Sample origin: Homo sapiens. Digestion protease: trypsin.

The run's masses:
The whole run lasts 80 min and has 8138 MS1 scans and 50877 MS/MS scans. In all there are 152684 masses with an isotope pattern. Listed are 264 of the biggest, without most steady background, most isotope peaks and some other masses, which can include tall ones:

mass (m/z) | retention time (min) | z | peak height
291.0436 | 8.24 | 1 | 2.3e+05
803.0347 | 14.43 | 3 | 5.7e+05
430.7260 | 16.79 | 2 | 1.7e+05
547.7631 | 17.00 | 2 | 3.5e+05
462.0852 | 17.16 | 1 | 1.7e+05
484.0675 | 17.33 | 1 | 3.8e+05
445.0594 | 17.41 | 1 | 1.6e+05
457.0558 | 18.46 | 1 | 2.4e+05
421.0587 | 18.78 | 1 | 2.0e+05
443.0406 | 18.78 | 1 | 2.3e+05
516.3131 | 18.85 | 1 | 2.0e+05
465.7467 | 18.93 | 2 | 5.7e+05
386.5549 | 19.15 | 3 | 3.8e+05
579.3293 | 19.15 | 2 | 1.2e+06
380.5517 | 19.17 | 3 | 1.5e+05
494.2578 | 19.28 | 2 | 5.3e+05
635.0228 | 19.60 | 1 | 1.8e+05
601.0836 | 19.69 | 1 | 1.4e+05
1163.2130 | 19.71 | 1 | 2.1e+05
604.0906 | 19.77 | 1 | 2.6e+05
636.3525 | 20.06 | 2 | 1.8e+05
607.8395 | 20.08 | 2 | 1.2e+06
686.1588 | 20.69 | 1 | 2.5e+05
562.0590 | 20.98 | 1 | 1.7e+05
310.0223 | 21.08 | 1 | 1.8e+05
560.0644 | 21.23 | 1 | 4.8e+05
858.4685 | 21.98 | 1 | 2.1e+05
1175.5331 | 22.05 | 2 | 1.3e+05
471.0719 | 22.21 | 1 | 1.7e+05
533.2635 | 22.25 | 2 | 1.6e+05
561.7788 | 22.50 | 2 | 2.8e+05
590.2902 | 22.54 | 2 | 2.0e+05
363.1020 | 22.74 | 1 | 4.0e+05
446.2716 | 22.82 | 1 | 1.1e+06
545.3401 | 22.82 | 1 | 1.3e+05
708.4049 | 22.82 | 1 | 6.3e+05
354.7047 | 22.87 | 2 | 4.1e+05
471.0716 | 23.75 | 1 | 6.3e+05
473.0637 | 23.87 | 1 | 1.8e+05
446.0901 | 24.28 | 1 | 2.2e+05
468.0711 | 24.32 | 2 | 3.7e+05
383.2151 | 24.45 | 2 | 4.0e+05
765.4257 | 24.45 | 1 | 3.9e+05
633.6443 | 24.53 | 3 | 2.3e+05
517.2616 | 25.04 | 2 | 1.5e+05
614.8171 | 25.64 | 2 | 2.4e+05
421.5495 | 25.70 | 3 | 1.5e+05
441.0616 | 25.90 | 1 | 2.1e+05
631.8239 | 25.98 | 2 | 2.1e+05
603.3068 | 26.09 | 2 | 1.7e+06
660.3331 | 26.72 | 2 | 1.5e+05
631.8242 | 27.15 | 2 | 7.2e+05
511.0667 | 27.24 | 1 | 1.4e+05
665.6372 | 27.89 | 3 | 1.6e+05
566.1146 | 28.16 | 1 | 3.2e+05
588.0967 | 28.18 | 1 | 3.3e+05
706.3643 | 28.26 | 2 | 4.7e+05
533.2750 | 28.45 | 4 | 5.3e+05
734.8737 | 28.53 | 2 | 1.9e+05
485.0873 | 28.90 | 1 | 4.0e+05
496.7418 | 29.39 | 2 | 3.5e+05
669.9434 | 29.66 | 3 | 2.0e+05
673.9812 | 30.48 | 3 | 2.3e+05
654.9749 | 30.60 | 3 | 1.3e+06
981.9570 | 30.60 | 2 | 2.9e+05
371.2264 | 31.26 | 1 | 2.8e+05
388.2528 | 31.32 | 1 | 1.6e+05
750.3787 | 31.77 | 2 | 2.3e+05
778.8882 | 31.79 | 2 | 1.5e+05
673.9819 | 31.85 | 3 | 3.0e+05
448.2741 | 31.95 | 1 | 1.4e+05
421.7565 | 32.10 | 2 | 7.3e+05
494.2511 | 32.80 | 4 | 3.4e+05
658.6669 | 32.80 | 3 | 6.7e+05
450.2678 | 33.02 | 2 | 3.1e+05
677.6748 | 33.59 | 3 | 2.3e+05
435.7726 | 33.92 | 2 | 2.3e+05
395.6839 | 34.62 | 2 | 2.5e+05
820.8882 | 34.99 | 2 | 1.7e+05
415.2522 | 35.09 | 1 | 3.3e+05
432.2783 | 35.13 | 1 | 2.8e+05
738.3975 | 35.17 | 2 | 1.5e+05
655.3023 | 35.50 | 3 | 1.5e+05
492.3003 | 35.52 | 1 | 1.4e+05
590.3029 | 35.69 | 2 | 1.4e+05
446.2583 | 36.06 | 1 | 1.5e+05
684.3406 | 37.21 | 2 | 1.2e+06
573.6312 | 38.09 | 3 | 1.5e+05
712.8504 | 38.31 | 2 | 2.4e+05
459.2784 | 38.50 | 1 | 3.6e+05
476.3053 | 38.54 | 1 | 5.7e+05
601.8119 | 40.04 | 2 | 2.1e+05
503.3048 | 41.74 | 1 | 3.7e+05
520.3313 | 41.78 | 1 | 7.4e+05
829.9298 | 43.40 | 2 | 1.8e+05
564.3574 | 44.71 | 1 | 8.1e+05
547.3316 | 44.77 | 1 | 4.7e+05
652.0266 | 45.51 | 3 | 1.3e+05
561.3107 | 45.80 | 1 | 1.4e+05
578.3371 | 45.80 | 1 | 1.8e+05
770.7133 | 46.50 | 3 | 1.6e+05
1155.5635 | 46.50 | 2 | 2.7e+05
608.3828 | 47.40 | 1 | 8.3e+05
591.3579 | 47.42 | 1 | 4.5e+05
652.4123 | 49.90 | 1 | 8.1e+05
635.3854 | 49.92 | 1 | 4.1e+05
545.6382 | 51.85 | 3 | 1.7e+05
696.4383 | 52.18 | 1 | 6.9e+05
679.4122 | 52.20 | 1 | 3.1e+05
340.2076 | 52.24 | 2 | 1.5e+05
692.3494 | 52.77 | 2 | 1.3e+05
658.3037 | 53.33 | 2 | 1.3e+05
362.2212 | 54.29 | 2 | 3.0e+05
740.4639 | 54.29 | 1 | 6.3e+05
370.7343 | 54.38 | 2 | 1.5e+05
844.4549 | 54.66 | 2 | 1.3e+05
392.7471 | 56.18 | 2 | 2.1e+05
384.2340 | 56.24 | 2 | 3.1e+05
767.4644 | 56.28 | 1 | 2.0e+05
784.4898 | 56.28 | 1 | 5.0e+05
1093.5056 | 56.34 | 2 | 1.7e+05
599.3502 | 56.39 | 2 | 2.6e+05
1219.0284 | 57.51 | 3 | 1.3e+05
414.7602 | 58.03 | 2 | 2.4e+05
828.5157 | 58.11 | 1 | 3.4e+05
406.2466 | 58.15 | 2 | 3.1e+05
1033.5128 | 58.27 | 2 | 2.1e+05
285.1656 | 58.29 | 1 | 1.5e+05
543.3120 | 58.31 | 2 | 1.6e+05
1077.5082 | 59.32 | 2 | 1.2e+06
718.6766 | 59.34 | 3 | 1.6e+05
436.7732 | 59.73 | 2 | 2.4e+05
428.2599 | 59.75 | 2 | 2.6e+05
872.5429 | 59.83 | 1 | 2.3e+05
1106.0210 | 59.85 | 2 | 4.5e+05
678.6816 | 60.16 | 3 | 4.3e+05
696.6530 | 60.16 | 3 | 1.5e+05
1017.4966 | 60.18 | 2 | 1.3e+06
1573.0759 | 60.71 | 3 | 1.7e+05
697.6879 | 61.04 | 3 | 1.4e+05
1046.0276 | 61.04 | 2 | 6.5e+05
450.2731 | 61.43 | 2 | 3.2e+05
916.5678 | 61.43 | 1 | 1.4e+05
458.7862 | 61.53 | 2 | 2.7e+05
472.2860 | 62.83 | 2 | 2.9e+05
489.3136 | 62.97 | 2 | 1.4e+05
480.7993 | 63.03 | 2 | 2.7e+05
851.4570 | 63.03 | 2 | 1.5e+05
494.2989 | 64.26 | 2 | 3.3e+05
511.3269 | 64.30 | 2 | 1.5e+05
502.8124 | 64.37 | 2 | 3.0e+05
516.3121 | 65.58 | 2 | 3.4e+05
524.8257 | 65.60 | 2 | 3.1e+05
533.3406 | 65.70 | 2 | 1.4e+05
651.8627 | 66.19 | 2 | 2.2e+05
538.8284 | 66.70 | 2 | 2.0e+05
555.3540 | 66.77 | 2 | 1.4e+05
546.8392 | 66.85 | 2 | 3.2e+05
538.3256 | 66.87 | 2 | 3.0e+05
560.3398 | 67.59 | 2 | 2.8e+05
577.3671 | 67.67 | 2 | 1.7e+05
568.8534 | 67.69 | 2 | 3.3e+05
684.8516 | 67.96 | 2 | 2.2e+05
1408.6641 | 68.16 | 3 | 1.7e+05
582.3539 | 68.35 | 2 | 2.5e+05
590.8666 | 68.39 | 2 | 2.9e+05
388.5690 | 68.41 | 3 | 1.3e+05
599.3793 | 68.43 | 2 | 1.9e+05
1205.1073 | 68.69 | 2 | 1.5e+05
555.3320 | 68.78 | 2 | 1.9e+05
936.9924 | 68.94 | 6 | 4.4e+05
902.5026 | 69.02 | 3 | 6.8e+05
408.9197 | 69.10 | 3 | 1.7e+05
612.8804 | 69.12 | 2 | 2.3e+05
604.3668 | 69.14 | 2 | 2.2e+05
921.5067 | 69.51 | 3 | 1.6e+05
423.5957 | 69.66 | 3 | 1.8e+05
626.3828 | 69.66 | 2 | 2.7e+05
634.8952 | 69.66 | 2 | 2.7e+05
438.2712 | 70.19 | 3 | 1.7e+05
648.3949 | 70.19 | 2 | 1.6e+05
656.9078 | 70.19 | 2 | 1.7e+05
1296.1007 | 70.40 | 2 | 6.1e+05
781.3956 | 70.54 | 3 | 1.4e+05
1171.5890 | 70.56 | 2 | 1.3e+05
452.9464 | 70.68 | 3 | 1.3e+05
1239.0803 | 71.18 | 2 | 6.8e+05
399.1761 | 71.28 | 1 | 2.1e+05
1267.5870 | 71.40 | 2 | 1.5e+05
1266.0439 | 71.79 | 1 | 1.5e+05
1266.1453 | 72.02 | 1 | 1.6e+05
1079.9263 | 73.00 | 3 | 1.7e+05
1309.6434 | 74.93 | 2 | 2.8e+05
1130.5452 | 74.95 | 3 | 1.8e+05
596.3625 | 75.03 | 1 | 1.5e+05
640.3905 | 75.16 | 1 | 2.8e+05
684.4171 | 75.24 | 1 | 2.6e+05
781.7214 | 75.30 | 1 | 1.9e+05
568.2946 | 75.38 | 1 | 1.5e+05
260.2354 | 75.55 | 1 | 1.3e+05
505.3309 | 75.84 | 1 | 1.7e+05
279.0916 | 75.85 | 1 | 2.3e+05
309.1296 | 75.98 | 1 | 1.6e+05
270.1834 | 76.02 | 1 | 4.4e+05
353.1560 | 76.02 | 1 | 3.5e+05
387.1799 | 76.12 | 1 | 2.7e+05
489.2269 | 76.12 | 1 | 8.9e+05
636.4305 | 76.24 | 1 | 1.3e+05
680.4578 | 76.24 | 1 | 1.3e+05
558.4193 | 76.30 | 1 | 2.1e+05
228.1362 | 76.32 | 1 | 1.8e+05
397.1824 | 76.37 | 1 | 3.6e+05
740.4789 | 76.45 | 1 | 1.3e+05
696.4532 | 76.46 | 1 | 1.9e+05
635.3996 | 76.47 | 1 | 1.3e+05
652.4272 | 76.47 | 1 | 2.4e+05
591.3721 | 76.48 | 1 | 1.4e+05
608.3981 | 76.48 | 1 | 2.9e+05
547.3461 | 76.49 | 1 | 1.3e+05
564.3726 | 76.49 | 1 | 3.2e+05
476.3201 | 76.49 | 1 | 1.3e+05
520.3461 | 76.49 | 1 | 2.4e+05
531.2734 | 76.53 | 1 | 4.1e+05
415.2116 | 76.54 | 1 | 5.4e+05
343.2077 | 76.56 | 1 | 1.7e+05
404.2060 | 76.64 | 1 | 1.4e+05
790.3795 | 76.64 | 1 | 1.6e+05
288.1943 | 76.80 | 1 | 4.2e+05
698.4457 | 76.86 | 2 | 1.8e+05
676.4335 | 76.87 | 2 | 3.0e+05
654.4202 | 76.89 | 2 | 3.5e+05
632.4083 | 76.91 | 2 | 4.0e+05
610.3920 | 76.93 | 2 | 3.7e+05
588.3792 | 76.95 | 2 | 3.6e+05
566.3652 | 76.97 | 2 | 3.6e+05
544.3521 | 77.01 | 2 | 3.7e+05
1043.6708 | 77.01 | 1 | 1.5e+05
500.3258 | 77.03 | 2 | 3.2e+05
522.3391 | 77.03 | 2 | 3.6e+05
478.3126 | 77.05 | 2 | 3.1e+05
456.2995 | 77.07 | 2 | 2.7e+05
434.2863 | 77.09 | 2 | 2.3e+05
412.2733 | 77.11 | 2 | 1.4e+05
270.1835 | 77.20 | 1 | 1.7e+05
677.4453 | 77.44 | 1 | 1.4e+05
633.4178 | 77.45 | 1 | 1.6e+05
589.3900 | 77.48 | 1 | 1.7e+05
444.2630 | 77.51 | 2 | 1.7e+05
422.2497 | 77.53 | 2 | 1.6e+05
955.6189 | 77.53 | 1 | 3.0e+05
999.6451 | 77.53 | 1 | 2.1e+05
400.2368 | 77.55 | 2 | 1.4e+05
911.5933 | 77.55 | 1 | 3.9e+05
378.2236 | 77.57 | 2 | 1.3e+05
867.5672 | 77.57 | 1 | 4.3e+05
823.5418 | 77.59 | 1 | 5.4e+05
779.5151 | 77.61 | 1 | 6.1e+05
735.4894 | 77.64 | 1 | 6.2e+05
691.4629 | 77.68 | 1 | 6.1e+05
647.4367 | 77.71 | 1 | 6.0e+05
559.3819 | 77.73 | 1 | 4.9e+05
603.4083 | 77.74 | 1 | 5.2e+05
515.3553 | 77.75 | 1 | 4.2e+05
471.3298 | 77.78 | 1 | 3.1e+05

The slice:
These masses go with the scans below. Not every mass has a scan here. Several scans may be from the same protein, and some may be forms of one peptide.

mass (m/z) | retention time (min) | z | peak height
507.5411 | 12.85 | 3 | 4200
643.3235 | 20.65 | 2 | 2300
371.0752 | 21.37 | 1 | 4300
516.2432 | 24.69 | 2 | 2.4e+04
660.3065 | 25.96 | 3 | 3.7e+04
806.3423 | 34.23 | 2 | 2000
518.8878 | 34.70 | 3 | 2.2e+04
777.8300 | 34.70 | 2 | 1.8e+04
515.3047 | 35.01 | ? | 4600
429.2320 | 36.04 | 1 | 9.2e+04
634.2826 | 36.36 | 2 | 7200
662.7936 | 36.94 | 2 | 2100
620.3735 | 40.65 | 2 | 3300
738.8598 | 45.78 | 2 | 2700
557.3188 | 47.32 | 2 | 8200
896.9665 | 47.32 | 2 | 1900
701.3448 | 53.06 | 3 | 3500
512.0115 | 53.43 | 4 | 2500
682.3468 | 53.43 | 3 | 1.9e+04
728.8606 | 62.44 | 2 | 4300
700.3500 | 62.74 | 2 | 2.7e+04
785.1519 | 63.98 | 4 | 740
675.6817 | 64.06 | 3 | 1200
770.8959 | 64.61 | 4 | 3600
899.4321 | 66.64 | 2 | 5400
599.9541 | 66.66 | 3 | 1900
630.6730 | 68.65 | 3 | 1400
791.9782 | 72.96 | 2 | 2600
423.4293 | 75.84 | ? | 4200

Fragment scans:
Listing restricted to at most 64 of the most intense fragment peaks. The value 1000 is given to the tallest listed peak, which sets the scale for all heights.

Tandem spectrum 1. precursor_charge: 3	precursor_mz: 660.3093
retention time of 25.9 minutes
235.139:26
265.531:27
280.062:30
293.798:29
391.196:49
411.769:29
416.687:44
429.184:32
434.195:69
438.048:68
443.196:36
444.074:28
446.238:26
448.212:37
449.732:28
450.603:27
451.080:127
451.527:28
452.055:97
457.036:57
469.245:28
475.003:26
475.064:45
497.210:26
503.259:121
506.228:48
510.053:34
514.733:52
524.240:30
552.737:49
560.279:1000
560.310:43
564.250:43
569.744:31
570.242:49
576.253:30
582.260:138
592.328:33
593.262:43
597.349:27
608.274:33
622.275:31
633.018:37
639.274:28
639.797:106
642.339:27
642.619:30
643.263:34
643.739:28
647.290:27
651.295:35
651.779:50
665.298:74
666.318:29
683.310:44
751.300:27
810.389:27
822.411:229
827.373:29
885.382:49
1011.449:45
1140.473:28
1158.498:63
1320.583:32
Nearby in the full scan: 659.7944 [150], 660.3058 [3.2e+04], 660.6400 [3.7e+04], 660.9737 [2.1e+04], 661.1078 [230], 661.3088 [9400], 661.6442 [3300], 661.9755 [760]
Fragment assignments: nothing assigned
Proposed sequence: unknown

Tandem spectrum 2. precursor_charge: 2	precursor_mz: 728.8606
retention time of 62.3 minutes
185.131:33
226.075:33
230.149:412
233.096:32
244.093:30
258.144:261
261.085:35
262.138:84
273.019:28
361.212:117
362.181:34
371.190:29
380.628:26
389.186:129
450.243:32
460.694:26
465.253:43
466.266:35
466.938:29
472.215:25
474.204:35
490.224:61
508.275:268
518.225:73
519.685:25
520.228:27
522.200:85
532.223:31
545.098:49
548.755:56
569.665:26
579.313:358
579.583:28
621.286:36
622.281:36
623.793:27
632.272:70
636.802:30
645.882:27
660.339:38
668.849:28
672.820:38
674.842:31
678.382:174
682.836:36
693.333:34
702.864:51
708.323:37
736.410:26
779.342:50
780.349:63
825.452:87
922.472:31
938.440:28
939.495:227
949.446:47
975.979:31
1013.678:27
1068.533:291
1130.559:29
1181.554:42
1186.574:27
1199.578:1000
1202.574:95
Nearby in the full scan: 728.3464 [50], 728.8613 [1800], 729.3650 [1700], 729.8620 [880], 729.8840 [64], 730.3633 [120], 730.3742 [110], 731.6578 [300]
Fragment assignments: 262.138 = y2, 361.212 = y3, 508.275 = y4, 579.313 = y5, 678.382 = y6, 825.452 = y7, 939.495 = y8, 1068.533 = y9, 1199.578 = y10, 258.144 = b2, 389.186 = b3, 518.225 = b4, 632.272 = b5, 779.342 = b6, 949.446 = b8, 922.472 = y8-NH3, 1181.554 = y10-H2O, 230.149 = a2, 244.093 = internal-EN, 465.253 = internal-FVAF, 474.204 = internal-VMEN, 522.200 = internal-MENF
Proposed sequence: (+57.02)-TVMENFVAFVDK, favoured
Source protein: Albumin (ALB, P02769, Bos taurus), a common contaminant, if the peptide is right

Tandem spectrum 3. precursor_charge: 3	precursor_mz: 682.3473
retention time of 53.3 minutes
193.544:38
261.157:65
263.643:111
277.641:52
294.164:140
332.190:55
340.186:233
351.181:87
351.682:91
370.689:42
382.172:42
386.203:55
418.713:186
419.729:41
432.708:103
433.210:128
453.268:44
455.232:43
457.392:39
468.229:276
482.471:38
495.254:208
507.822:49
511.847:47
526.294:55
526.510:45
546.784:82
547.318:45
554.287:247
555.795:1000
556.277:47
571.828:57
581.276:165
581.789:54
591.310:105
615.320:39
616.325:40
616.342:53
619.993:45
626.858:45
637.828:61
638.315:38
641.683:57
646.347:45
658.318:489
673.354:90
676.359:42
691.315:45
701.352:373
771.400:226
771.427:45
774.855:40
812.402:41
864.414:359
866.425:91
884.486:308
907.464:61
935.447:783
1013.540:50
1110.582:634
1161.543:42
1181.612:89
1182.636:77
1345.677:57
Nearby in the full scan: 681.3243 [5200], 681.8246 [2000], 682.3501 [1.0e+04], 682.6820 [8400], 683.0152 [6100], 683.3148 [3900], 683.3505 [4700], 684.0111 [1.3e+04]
Fragment assignments: 261.157 = y2, 332.190 = y3, 495.254 = y4, 658.318 = y5, 771.400 = y6, 386.203 = y6^2, 884.486 = y7, 1013.540 = y8, 1110.582 = y9, 555.795 = y9^2, 1181.612 = y10, 591.310 = y10^2, 294.164 = b2, 554.287 = b4, 277.641 = b4^2, 701.352 = b5, 351.181 = b5^2, 864.414 = b6, 432.708 = b6^2, 935.447 = b7, 468.229 = b7^2, 1161.543 = b9, 581.276 = b9^2, 637.828 = b10^2, 546.784 = y9-H2O^2, 673.354 = a5, 340.186 = internal-PEL, 453.268 = internal-PELL
Proposed sequence: RHPYFYAPELLYYANK, secure
Source protein: Albumin (ALB, P02769, Bos taurus), a common contaminant

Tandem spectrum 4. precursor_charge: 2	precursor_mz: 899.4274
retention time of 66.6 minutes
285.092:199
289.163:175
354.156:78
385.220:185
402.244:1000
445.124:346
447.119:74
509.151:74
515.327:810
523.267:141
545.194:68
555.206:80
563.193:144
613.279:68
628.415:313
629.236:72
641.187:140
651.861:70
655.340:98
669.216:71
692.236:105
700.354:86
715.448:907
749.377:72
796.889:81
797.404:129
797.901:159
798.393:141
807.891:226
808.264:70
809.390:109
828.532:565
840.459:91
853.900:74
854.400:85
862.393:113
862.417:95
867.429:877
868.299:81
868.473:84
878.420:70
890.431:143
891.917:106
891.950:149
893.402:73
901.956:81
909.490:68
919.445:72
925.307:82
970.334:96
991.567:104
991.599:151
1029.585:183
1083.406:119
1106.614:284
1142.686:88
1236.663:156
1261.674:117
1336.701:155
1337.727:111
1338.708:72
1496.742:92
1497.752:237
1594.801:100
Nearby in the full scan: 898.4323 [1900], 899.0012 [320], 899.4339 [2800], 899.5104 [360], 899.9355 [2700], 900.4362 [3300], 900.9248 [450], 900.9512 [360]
Fragment assignments: 289.163 = y2, 402.244 = y3, 515.327 = y4, 628.415 = y5, 715.448 = y6, 828.532 = y7, 991.599 = y8, 1106.614 = y9, 1336.701 = y11, 1496.742 = y12, 797.404 = y13^2, 563.193 = b4, 692.236 = b5, 970.334 = b7, 1083.406 = b8, 385.220 = y3-NH3, 545.194 = b4-H2O, 867.429 = parent-CH4SO^2, 890.431 = parent-H2O^2, 797.901 = y13^2 M+1
Proposed sequence: (+57.02)-M(+15.99)PC(+57.02)TEDYLSLILNR, probable
Source protein: Albumin (ALB, P02769, Bos taurus), a common contaminant

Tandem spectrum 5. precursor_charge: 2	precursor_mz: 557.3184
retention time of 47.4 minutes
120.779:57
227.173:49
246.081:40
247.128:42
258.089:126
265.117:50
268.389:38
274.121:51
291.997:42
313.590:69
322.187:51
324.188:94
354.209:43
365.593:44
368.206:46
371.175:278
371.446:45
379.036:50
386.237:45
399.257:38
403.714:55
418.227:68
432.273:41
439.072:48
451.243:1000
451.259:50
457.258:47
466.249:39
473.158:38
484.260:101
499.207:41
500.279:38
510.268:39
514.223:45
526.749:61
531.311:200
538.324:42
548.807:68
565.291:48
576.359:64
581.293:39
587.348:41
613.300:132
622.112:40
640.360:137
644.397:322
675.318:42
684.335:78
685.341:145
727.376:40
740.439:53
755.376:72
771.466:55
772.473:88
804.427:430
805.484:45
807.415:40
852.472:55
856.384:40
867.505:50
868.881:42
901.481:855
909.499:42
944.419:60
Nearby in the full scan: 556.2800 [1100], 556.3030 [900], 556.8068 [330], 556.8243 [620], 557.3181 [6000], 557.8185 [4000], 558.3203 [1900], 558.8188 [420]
Fragment assignments: 418.227 = y4, 531.311 = y5, 644.397 = y6, 804.427 = y7, 901.481 = y8, 451.243 = y8^2, 548.807 = parent-NH3^2, 227.173 = internal-IL, 258.089 = internal-PC(+57.02), 274.121 = internal-C(+57.02)I, 371.175 = internal-PC(+57.02)I, 484.260 = internal-PC(+57.02)IL, 613.300 = internal-PC(+57.02)ILE, 684.335 = internal-PC(+57.02)ILEA
Proposed sequence: LVPC(+57.02)ILEAAK, secure
Source protein: Protein SAAL1 (SAAL1, Q96ER3)

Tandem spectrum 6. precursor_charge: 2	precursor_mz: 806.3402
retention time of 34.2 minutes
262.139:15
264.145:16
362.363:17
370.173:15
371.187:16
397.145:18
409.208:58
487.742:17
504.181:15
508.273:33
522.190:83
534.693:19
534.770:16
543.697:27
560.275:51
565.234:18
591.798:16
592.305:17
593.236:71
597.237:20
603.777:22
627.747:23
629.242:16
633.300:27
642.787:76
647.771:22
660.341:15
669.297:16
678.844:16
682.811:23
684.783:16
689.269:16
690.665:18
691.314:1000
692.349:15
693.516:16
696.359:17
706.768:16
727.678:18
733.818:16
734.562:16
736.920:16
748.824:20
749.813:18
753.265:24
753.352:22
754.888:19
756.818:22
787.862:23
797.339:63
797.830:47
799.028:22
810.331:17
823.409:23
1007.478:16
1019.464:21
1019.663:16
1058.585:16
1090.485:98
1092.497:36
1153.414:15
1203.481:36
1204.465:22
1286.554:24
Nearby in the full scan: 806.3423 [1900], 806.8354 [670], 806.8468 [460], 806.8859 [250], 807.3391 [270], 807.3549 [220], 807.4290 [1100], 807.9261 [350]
Fragment assignments: nothing assigned
Proposed sequence: none found

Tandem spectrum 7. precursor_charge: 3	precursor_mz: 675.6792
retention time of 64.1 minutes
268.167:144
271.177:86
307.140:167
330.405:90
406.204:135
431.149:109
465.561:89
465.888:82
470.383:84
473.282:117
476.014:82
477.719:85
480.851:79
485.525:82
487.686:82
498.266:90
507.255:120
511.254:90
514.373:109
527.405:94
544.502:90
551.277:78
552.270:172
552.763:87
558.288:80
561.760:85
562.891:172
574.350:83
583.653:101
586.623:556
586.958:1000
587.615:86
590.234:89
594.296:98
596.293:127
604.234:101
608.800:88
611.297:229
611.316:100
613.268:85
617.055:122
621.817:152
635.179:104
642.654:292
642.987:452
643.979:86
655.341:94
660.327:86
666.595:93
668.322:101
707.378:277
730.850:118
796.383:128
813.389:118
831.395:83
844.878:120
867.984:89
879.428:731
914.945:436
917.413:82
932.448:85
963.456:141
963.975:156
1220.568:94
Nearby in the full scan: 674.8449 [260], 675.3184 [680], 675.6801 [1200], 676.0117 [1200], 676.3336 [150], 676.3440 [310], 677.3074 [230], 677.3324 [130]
Fragment assignments: 307.140 = y2, 507.255 = y4, 594.296 = y5, 707.378 = y6, 552.270 = y9^2, 608.800 = y10^2, 730.850 = y12^2, 879.428 = y15^2, 586.623 = y15^3, 914.945 = y16^2, 642.654 = y17^3, 268.167 = b3, 586.958 = y15^3 M+1, 642.987 = y17^3 M+1
Proposed sequence: VPAPSIEDIC(+57.02)HVLSTVC(+57.02)K, secure
Source protein: Replication factor C subunit 3 (RFC3, P40938)

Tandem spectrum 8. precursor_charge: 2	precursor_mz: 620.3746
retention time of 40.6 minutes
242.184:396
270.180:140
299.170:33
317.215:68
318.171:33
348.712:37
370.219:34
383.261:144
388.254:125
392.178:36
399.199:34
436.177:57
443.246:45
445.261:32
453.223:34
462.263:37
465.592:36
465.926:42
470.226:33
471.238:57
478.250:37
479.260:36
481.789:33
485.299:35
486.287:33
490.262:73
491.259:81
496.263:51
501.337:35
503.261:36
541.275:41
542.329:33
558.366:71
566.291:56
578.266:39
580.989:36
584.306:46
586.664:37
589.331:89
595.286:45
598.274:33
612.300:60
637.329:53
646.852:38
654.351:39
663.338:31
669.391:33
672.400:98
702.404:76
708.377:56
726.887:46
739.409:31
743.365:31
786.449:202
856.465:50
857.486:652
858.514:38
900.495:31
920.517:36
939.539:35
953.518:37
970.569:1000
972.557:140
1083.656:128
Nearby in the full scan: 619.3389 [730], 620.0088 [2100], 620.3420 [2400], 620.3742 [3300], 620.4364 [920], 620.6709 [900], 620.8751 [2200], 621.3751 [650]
Fragment assignments: 317.215 = y3, 388.254 = y4, 501.337 = y5, 558.366 = y6, 672.400 = y7, 786.449 = y8, 857.486 = y9, 970.569 = y10, 1083.656 = y11, 542.329 = y11^2, 270.180 = b2, 383.261 = b3, 739.409 = b7, 242.184 = a2, 299.170 = internal-IAN, 399.199 = internal-NNGI
Proposed sequence: (+57.02)-VLIANNGIAAVK, probable
Source protein: Acetyl-CoA carboxylase 1 (ACACA, Q13085) (or a close relative)

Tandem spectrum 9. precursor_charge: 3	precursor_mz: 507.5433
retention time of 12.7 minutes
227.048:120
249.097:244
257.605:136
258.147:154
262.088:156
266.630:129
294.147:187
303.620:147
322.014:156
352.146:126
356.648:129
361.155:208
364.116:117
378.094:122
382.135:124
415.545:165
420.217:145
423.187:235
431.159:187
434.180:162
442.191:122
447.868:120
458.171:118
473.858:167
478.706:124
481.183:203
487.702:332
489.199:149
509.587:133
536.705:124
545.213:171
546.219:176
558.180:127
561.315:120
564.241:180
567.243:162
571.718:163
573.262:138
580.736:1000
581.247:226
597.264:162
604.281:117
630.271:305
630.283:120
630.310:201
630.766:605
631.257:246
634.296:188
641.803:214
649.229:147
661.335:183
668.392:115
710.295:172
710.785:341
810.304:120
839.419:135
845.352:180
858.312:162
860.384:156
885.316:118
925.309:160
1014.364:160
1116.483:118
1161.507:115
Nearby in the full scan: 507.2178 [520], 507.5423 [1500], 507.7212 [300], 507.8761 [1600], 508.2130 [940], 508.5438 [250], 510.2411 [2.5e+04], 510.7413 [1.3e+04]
Fragment assignments: 564.241 = y5, 845.352 = y7, 423.187 = y7^2, 487.702 = y8^2, 545.213 = y9^2, 580.736 = y10^2, 630.271 = y11^2, 710.295 = y12^2, 473.858 = y12^3, 262.088 = b2, 361.155 = b3, 258.147 = y2-H2O, 478.706 = y8-H2O^2, 536.705 = y9-NH3^2
Proposed sequence: TC(+57.02)VADESH(+57.02)AGC(+57.02)EK, favoured
Source protein: Albumin (ALB, P02769, Bos taurus), a common contaminant, if the peptide is right

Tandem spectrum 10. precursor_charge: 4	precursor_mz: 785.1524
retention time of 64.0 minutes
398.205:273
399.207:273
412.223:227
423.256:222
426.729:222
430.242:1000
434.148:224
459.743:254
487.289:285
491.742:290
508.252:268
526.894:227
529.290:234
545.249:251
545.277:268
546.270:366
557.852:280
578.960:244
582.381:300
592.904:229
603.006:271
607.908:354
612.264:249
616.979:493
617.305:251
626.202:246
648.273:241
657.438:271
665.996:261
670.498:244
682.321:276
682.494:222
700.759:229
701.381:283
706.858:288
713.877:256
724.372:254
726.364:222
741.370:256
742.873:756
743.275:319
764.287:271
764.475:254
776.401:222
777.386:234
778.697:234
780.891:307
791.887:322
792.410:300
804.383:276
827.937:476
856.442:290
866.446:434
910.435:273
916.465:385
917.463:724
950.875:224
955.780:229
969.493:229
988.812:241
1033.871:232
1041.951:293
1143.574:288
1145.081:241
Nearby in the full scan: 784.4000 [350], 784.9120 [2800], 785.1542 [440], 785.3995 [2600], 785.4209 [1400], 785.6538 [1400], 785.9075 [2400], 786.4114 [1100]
Fragment assignments: 430.242 = y4, 545.277 = y5, 682.321 = y6, 398.205 = y7^2, 910.435 = y8, 804.383 = b6, 917.463 = b7, 742.873 = b11^2, 856.442 = b13^2, 969.493 = b24^3, 412.223 = y4-H2O, 777.386 = y7-H2O, 780.891 = parent-NH3^4, 487.289 = internal-IPIY
Proposed sequence: EREEFLIPIYH(+57.02)QVAVQFADLHDTPGR, uncertain
Source protein: Acetyl-CoA carboxylase 1 (ACACA, Q13085), if the peptide is right

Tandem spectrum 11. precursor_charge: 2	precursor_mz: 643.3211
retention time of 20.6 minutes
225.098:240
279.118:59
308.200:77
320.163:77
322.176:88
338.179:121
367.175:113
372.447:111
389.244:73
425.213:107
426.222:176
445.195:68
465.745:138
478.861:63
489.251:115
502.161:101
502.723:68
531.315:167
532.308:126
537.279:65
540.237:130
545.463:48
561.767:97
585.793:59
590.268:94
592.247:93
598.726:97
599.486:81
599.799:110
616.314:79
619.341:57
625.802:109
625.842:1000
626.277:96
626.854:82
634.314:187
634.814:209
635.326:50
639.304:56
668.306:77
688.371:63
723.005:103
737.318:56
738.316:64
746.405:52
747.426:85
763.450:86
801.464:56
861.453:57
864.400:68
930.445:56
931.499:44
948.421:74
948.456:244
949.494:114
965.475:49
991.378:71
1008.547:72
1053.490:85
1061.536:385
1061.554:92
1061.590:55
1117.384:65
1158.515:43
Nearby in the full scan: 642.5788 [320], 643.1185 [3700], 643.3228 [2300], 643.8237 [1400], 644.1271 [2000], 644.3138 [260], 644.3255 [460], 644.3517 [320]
Fragment assignments: 531.315 = y5, 746.405 = y7, 948.456 = y9, 1061.554 = y10, 599.799 = y11^2, 225.098 = b2, 338.179 = b3, 425.213 = b4, 540.237 = b5, 668.306 = b6, 965.475 = b9, 930.445 = y9-H2O, 737.318 = b7-H2O, 738.316 = b7-NH3, 561.767 = b11-NH3^2, 634.314 = parent-H2O^2, 634.814 = parent-NH3^2
Proposed sequence: SHISDQSPLSSK, secure
Source protein: Lamina-associated polypeptide 2, isoform alpha (TMPO, P42166)

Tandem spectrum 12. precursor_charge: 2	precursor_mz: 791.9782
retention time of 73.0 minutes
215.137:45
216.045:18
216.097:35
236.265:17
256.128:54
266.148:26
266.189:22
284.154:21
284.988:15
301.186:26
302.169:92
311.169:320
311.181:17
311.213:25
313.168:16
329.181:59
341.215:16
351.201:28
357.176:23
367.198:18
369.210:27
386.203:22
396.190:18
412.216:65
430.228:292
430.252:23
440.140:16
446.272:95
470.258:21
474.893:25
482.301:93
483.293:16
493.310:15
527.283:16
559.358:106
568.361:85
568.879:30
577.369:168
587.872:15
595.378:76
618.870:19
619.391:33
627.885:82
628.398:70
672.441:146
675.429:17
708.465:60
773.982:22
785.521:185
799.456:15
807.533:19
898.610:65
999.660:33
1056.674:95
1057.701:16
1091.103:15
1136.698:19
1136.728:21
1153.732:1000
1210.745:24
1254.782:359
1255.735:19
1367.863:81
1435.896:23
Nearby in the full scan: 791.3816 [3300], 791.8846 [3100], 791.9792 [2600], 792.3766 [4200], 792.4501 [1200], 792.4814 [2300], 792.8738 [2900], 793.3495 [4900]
Fragment assignments: 446.272 = y4, 559.358 = y5, 672.441 = y6, 785.521 = y7, 898.610 = y8, 999.660 = y9, 1056.674 = y10, 1153.732 = y11, 577.369 = y11^2, 1254.782 = y12, 627.885 = y12^2, 1367.863 = y13, 216.097 = b2, 329.181 = b3, 430.228 = b4, 527.283 = b5, 1136.698 = y11-NH3, 568.361 = y11-H2O^2, 675.429 = y13-H2O^2, 311.169 = b3-H2O, 412.216 = b4-H2O, 301.186 = a3, 215.137 = internal-IT, 256.128 = internal-TPG, 302.169 = internal-SIT, 357.176 = internal-TPGT, 369.210 = internal-ITPG, 482.301 = internal-PGTIL, 595.378 = internal-PGTILI
Proposed sequence: (+57.02)-ASITPGTILIILTGR, favoured
Source protein: Large ribosomal subunit protein eL6 (RPL6, Q02878), if the peptide is right

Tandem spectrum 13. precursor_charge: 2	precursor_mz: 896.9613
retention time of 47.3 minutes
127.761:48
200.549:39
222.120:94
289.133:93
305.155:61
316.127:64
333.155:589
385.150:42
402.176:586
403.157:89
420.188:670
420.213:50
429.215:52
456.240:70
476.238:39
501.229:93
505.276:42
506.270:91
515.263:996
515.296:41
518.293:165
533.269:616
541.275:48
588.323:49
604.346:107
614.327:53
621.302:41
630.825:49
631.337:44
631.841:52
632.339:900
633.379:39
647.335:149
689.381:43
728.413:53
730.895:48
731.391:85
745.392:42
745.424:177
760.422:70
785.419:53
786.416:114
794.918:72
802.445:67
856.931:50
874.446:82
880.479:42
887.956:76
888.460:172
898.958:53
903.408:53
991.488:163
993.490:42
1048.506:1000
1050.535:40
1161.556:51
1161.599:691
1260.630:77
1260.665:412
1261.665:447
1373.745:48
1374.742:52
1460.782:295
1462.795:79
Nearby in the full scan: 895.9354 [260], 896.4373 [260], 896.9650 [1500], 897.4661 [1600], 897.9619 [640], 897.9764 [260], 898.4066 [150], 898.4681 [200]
Fragment assignments: 518.293 = y4, 647.335 = y5, 760.422 = y6, 991.488 = y8, 1048.506 = y9, 1161.599 = y10, 1260.665 = y11, 630.825 = y11^2, 1373.745 = y12, 1460.782 = y13, 730.895 = y13^2, 794.918 = y14^2, 333.155 = b2, 420.188 = b3, 533.269 = b4, 632.339 = b5, 745.424 = b6, 802.445 = b7, 786.416 = y14-NH3^2, 316.127 = b2-NH3, 402.176 = b3-H2O, 403.157 = b3-NH3, 515.263 = b4-H2O, 614.327 = b5-H2O, 785.419 = b7-NH3, 305.155 = a2, 505.276 = a4, 604.346 = a5, 887.956 = parent-H2O^2, 888.460 = parent-NH3^2, 501.229 = internal-EDQK, 1261.665 = y11 M+1, 1374.742 = y12 M+1
Proposed sequence: (+57.02)-FQSIVIGC(+57.02)ALEDQKK, probable
Source protein: BAG family molecular chaperone regulator 2 (BAG2, O95816)

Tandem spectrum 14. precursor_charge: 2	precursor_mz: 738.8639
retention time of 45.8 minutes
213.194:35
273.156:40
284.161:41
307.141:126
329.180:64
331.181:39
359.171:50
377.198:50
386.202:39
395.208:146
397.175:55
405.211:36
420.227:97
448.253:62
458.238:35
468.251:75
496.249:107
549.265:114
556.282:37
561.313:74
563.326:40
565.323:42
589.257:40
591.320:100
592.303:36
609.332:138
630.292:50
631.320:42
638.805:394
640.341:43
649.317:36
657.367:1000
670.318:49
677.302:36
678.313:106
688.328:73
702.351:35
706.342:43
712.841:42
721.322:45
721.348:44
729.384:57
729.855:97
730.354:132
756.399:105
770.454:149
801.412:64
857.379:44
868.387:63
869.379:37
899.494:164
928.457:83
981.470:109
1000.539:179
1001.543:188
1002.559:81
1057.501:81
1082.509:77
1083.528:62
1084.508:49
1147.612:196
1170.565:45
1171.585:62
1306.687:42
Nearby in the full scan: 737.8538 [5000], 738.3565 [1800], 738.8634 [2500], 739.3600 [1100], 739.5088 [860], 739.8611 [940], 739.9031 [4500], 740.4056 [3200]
Fragment assignments: 307.141 = y2, 420.227 = y3, 549.265 = y4, 721.322 = y6, 868.387 = y7, 981.470 = y8, 1082.509 = y9, 638.805 = y10^2, 395.208 = b3, 496.249 = b4, 609.332 = b5, 756.399 = b6, 928.457 = b8, 1057.501 = b9, 1170.565 = b10, 630.292 = y10-NH3^2, 377.198 = b3-H2O, 591.320 = b5-H2O, 729.855 = parent-H2O^2, 730.354 = parent-NH3^2, 556.282 = internal-H(+57.02)TLF
Proposed sequence: SLH(+57.02)TLFGDELC(+57.02)K, favoured
Source protein: Albumin (ALB, P02769, Bos taurus), a common contaminant, if the peptide is right

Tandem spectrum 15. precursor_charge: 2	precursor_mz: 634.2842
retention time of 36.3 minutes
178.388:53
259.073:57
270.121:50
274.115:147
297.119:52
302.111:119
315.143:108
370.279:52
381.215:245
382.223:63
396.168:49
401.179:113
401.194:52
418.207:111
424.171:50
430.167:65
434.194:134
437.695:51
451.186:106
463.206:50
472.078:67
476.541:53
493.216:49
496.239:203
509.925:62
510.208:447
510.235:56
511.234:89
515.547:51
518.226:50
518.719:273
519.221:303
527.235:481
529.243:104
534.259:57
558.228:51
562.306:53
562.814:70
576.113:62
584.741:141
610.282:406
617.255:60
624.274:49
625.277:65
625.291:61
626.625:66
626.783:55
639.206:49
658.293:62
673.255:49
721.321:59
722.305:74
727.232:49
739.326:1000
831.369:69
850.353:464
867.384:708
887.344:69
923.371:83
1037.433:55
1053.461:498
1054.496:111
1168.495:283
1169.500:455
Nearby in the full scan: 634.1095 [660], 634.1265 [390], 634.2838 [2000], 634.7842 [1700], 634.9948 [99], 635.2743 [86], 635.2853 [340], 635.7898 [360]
Fragment assignments: 381.215 = y3, 496.239 = y4, 610.282 = y5, 739.326 = y6, 867.384 = y7, 434.194 = y7^2, 1053.461 = y8, 527.235 = y8^2, 1168.495 = y9, 584.741 = y9^2, 401.179 = b3, 529.243 = b4, 658.293 = b5, 887.344 = b7, 721.321 = y6-H2O, 722.305 = y6-NH3, 850.353 = y7-NH3, 518.226 = y8-H2O^2, 518.719 = y8-NH3^2, 511.234 = b4-H2O, 625.277 = parent-H2O^2, 302.111 = internal-DW, 315.143 = internal-WQ, 558.228 = internal-WQEN, 519.221 = y8-NH3^2 M+1
Proposed sequence: VDWQENDFSK, secure
Source protein: Acetyl-CoA carboxylase 1 (ACACA, Q13085)

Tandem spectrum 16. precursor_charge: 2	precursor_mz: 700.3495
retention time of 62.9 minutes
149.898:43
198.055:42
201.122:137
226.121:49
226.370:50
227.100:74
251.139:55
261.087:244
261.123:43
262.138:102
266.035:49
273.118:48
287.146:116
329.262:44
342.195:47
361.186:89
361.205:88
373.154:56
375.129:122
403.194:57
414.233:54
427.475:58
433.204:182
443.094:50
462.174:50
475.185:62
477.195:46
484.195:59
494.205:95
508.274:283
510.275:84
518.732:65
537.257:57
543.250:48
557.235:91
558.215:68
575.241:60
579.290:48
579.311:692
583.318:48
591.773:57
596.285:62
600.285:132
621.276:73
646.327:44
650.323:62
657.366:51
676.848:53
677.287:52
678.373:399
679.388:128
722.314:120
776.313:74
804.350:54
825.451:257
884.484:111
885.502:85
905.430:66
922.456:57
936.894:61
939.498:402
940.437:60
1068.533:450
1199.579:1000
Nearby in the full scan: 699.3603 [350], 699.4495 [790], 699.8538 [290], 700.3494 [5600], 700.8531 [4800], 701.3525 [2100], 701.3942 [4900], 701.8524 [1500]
Fragment assignments: 262.138 = y2, 361.205 = y3, 508.274 = y4, 579.311 = y5, 678.373 = y6, 825.451 = y7, 939.498 = y8, 1068.533 = y9, 1199.579 = y10, 600.285 = y10^2, 201.122 = b2, 575.241 = b5, 722.314 = b6, 922.456 = y8-NH3, 591.773 = y10-NH3^2, 557.235 = b5-H2O, 558.215 = b5-NH3, 804.350 = b7-NH3, 261.087 = internal-ME, 361.186 = internal-NFV, 375.129 = internal-MEN, 433.204 = internal-AFVD
Proposed sequence: TVMENFVAFVDK, secure
Source protein: Albumin (ALB, P02769, Bos taurus), a common contaminant

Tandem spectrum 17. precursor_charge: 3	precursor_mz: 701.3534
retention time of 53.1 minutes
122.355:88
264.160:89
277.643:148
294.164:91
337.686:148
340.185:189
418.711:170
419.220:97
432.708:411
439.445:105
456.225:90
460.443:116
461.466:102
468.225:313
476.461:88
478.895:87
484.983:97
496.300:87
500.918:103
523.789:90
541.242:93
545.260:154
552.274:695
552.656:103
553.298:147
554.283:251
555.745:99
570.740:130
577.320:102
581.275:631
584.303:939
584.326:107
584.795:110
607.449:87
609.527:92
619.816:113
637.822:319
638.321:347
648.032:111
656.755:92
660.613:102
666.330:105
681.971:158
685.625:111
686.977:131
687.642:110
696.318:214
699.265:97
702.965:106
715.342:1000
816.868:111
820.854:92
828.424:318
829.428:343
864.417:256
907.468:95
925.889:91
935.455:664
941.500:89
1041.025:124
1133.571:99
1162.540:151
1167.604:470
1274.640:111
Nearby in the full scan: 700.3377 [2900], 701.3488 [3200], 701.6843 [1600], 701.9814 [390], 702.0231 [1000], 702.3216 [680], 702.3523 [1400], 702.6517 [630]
Fragment assignments: nothing assigned
Proposed sequence: not identified

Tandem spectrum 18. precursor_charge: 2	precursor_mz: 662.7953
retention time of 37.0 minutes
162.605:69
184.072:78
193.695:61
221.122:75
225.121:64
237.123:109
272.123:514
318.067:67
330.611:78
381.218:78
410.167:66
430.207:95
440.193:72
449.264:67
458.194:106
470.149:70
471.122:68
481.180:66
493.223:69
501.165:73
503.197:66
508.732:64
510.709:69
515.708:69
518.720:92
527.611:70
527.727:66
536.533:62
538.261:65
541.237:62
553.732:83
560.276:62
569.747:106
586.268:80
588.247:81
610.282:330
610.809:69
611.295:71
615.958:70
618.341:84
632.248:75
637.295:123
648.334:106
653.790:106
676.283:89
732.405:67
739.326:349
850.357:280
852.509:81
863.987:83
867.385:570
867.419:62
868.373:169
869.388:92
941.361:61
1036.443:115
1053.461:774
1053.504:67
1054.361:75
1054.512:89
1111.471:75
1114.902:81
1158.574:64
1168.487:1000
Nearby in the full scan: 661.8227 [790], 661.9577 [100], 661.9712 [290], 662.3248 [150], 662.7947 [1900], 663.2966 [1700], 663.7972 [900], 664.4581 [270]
Against scan 15, the neutral mass is about 57.02 Da heavier. Shared peaks include scan 15's y3, y5, y6, y7, y8 and y9. Shifted by that mass: that scan's b4 to 586.268.
Fragment assignments: 381.218 = y3, 610.282 = y5, 739.326 = y6, 867.385 = y7, 1053.461 = y8, 1168.487 = y9, 272.123 = b2, 586.268 = b4, 850.357 = y7-NH3, 1036.443 = y8-NH3, 518.720 = y8-NH3^2, 440.193 = b3-H2O, 430.207 = a3, 653.790 = parent-H2O^2
Proposed sequence: (+57.02)-VDWQENDFSK, favoured
Source protein: Acetyl-CoA carboxylase 1 (ACACA, Q13085), if the peptide is right

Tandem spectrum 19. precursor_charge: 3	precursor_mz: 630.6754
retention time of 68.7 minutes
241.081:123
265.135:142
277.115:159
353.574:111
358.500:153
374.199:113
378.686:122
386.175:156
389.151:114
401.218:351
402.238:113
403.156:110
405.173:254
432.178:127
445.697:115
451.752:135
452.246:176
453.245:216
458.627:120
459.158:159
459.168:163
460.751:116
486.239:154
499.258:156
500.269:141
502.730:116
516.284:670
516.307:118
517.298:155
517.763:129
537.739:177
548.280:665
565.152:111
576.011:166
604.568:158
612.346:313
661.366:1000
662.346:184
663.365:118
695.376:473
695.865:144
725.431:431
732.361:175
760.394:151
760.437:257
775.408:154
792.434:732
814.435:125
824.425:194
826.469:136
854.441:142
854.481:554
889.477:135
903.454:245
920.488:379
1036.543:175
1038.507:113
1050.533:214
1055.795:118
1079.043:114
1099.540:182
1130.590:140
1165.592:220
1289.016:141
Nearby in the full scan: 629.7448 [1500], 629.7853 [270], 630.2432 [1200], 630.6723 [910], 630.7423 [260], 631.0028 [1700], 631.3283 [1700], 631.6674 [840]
Fragment assignments: 401.218 = y3, 548.280 = y4, 661.366 = y5, 760.437 = y6, 889.477 = y7, 1036.543 = y8, 1165.592 = y9, 386.175 = b3, 499.258 = b4, 612.346 = b5, 725.431 = b6, 854.481 = b7, 1130.590 = b9, 663.365 = b11-NH3^2
Proposed sequence: (+57.02)-RGDLIIEFEVIFPER, uncertain; alternatively RGD(+57.02)LIIEFEVIFPER, outside chance
The fragments leave the site open.
Source protein: DnaJ homolog subfamily B member 1 (DNAJB1, P25685), if the peptide is right

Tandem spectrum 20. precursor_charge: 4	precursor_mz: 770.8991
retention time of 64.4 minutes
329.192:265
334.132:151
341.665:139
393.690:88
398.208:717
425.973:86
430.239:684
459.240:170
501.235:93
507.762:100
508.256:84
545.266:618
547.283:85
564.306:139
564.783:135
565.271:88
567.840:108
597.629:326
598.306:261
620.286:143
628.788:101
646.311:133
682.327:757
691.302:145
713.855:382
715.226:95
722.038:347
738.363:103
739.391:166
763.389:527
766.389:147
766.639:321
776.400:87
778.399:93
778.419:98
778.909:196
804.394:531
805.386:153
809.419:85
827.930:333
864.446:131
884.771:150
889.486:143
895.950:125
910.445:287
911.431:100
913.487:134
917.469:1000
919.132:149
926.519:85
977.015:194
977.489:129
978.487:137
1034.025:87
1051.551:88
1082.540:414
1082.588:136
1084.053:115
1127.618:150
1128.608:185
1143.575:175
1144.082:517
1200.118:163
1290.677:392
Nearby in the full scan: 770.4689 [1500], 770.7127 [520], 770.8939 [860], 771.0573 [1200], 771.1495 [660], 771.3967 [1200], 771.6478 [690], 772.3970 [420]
Fragment assignments: 329.192 = y3, 430.239 = y4, 545.266 = y5, 682.327 = y6, 341.665 = y6^2, 398.208 = y7^2, 910.445 = y8, 564.783 = y10^2, 713.855 = y13^2, 763.389 = y14^2, 895.950 = y16^2, 597.629 = y16^3, 977.489 = y17^2, 1034.025 = y18^2, 1082.540 = y19^2, 722.038 = y19^3, 691.302 = b5, 804.394 = b6, 917.469 = b7, 459.240 = b7^2, 507.762 = b8^2, 1127.618 = b9, 564.306 = b9^2, 1290.677 = b10, 778.399 = b12^2, 827.930 = b13^2, 977.015 = b16^2, 1143.575 = b19^2, 1200.118 = b20^2, 620.286 = y11-NH3^2, 393.690 = b6-H2O^2, 766.389 = parent-H2O^4, 766.639 = parent-NH3^4
Proposed sequence: EREEFLIPIYHQVAVQFADLHDTPGR, secure
Source protein: Acetyl-CoA carboxylase 1 (ACACA, Q13085)

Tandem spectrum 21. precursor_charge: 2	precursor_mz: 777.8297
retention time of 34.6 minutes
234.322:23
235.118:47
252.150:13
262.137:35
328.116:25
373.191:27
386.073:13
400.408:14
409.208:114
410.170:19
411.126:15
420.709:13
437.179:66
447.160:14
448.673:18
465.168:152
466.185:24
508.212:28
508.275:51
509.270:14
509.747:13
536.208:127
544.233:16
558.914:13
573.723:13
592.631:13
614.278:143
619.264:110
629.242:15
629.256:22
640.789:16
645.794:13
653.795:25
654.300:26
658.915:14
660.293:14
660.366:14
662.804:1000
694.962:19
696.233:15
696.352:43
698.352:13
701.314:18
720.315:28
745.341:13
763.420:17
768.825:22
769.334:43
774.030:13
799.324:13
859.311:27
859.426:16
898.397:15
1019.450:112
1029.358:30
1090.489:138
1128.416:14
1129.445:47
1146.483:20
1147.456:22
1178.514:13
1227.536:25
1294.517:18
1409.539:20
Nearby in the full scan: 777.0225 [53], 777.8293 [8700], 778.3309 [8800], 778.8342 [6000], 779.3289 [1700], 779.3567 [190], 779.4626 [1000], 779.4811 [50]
Fragment assignments: 262.137 = y2, 409.208 = y3, 508.275 = y4, 696.352 = y6, 859.426 = y7, 1019.450 = y8, 1090.489 = y9, 1227.536 = y10, 614.278 = y10^2, 662.804 = y11^2, 720.315 = y12^2, 328.116 = b3, 465.168 = b4, 536.208 = b5, 696.233 = b6, 859.311 = b7, 573.723 = b10^2, 653.795 = y11-H2O^2, 654.300 = y11-NH3^2, 447.160 = b4-H2O, 1029.358 = b9-H2O, 437.179 = a4, 508.212 = a5, 768.825 = parent-H2O^2, 235.118 = internal-PH, 466.185 = internal-PHAC(+57.02)
Proposed sequence: DDPHAC(+57.02)YSTVFDK, secure
Source protein: Albumin (ALB, P02769, Bos taurus), a common contaminant

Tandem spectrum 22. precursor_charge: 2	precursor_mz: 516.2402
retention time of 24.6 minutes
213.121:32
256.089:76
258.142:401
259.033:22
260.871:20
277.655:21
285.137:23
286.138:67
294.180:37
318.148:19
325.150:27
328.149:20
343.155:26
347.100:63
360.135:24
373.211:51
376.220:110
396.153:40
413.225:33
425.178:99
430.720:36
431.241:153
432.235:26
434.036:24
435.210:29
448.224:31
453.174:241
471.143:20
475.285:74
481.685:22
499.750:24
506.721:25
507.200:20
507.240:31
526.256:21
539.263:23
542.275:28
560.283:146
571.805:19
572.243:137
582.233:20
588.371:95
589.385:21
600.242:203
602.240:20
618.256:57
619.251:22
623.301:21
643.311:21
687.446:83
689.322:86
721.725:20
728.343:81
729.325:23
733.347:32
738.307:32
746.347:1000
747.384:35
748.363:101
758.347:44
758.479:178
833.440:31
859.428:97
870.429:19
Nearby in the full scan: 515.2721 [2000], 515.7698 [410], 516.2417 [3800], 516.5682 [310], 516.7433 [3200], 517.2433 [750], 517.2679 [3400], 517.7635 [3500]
Fragment assignments: 294.180 = y2, 431.241 = y3, 560.283 = y4, 689.322 = y5, 746.347 = y6, 859.428 = y7, 286.138 = b2, 343.155 = b3, 738.307 = b6, 413.225 = y3-H2O, 542.275 = y4-H2O, 728.343 = y6-H2O, 729.325 = y6-NH3, 325.150 = b3-H2O, 258.142 = a2, 507.240 = parent-H2O^2, 396.153 = internal-EEH, 453.174 = internal-GEEH
Proposed sequence: (+57.02)-DLGEEHFK, favoured; alternatively D(+57.02)LGEEHFK, outside chance
The fragments leave the site open.
Source protein: Albumin (ALB, P02769, Bos taurus), a common contaminant

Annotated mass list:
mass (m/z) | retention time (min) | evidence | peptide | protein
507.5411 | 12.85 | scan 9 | TC(+57.02)VADESH(+57.02)AGC(+57.02)EK (uncertain) | ALB of Bos taurus, a contaminant, if the peptide is right
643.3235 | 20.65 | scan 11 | SHISDQSPLSSK | TMPO
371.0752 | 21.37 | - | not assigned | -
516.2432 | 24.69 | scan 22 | (+57.02)-DLGEEHFK (site uncertain) | ALB of Bos taurus, a contaminant
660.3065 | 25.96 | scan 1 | not assigned | -
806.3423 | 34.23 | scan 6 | not assigned | -
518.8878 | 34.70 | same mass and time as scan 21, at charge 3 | DDPHAC(+57.02)YSTVFDK | ALB of Bos taurus, a contaminant
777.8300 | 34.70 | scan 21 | DDPHAC(+57.02)YSTVFDK | ALB of Bos taurus, a contaminant
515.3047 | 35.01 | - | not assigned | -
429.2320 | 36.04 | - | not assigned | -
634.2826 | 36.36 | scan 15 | VDWQENDFSK | ACACA
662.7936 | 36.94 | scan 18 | (+57.02)-VDWQENDFSK (uncertain) | ACACA, if the peptide is right
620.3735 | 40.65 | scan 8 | (+57.02)-VLIANNGIAAVK | ACACA (or a close relative)
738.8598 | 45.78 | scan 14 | SLH(+57.02)TLFGDELC(+57.02)K (uncertain) | ALB of Bos taurus, a contaminant, if the peptide is right
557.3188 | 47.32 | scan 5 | LVPC(+57.02)ILEAAK | SAAL1
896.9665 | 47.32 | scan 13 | (+57.02)-FQSIVIGC(+57.02)ALEDQKK | BAG2
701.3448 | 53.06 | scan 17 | not assigned | -
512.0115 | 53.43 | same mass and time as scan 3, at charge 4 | RHPYFYAPELLYYANK | ALB of Bos taurus, a contaminant
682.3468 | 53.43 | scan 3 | RHPYFYAPELLYYANK | ALB of Bos taurus, a contaminant
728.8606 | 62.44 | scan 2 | (+57.02)-TVMENFVAFVDK (uncertain) | ALB of Bos taurus, a contaminant, if the peptide is right
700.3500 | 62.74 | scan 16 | TVMENFVAFVDK | ALB of Bos taurus, a contaminant
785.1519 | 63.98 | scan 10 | EREEFLIPIYH(+57.02)QVAVQFADLHDTPGR (only a guess) | ACACA, if the peptide is right
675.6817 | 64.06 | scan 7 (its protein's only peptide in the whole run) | VPAPSIEDIC(+57.02)HVLSTVC(+57.02)K | RFC3 (rests on one peptide)
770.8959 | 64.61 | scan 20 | EREEFLIPIYHQVAVQFADLHDTPGR | ACACA
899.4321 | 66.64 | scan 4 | (+57.02)-M(+15.99)PC(+57.02)TEDYLSLILNR | ALB of Bos taurus, a contaminant
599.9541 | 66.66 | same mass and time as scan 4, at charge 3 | (+57.02)-M(+15.99)PC(+57.02)TEDYLSLILNR | ALB of Bos taurus, a contaminant
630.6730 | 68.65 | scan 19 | (+57.02)-RGDLIIEFEVIFPER (uncertain) | DNAJB1, if the peptide is right
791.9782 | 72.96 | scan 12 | (+57.02)-ASITPGTILIILTGR (uncertain) | RPL6, if the peptide is right
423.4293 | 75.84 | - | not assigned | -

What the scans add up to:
- Scans 3, 4, 16, 21 and 22: 5 peptides of Albumin (ALB, P02769, Bos taurus), a common contaminant. These scans cover residues 37-44, 168-183, 387-399, 469-482 and 569-580 of its 607 residues. Scans 2, 9 and 14 may belong here too.
- Scans 8, 15 and 20: 3 peptides of Acetyl-CoA carboxylase 1 (ACACA, Q13085). These scans cover residues 121-132, 267-276 and 2170-2195 of its 2346 residues. 1 of the peptides could also come from a close relative. Scans 10 and 18 may belong here too.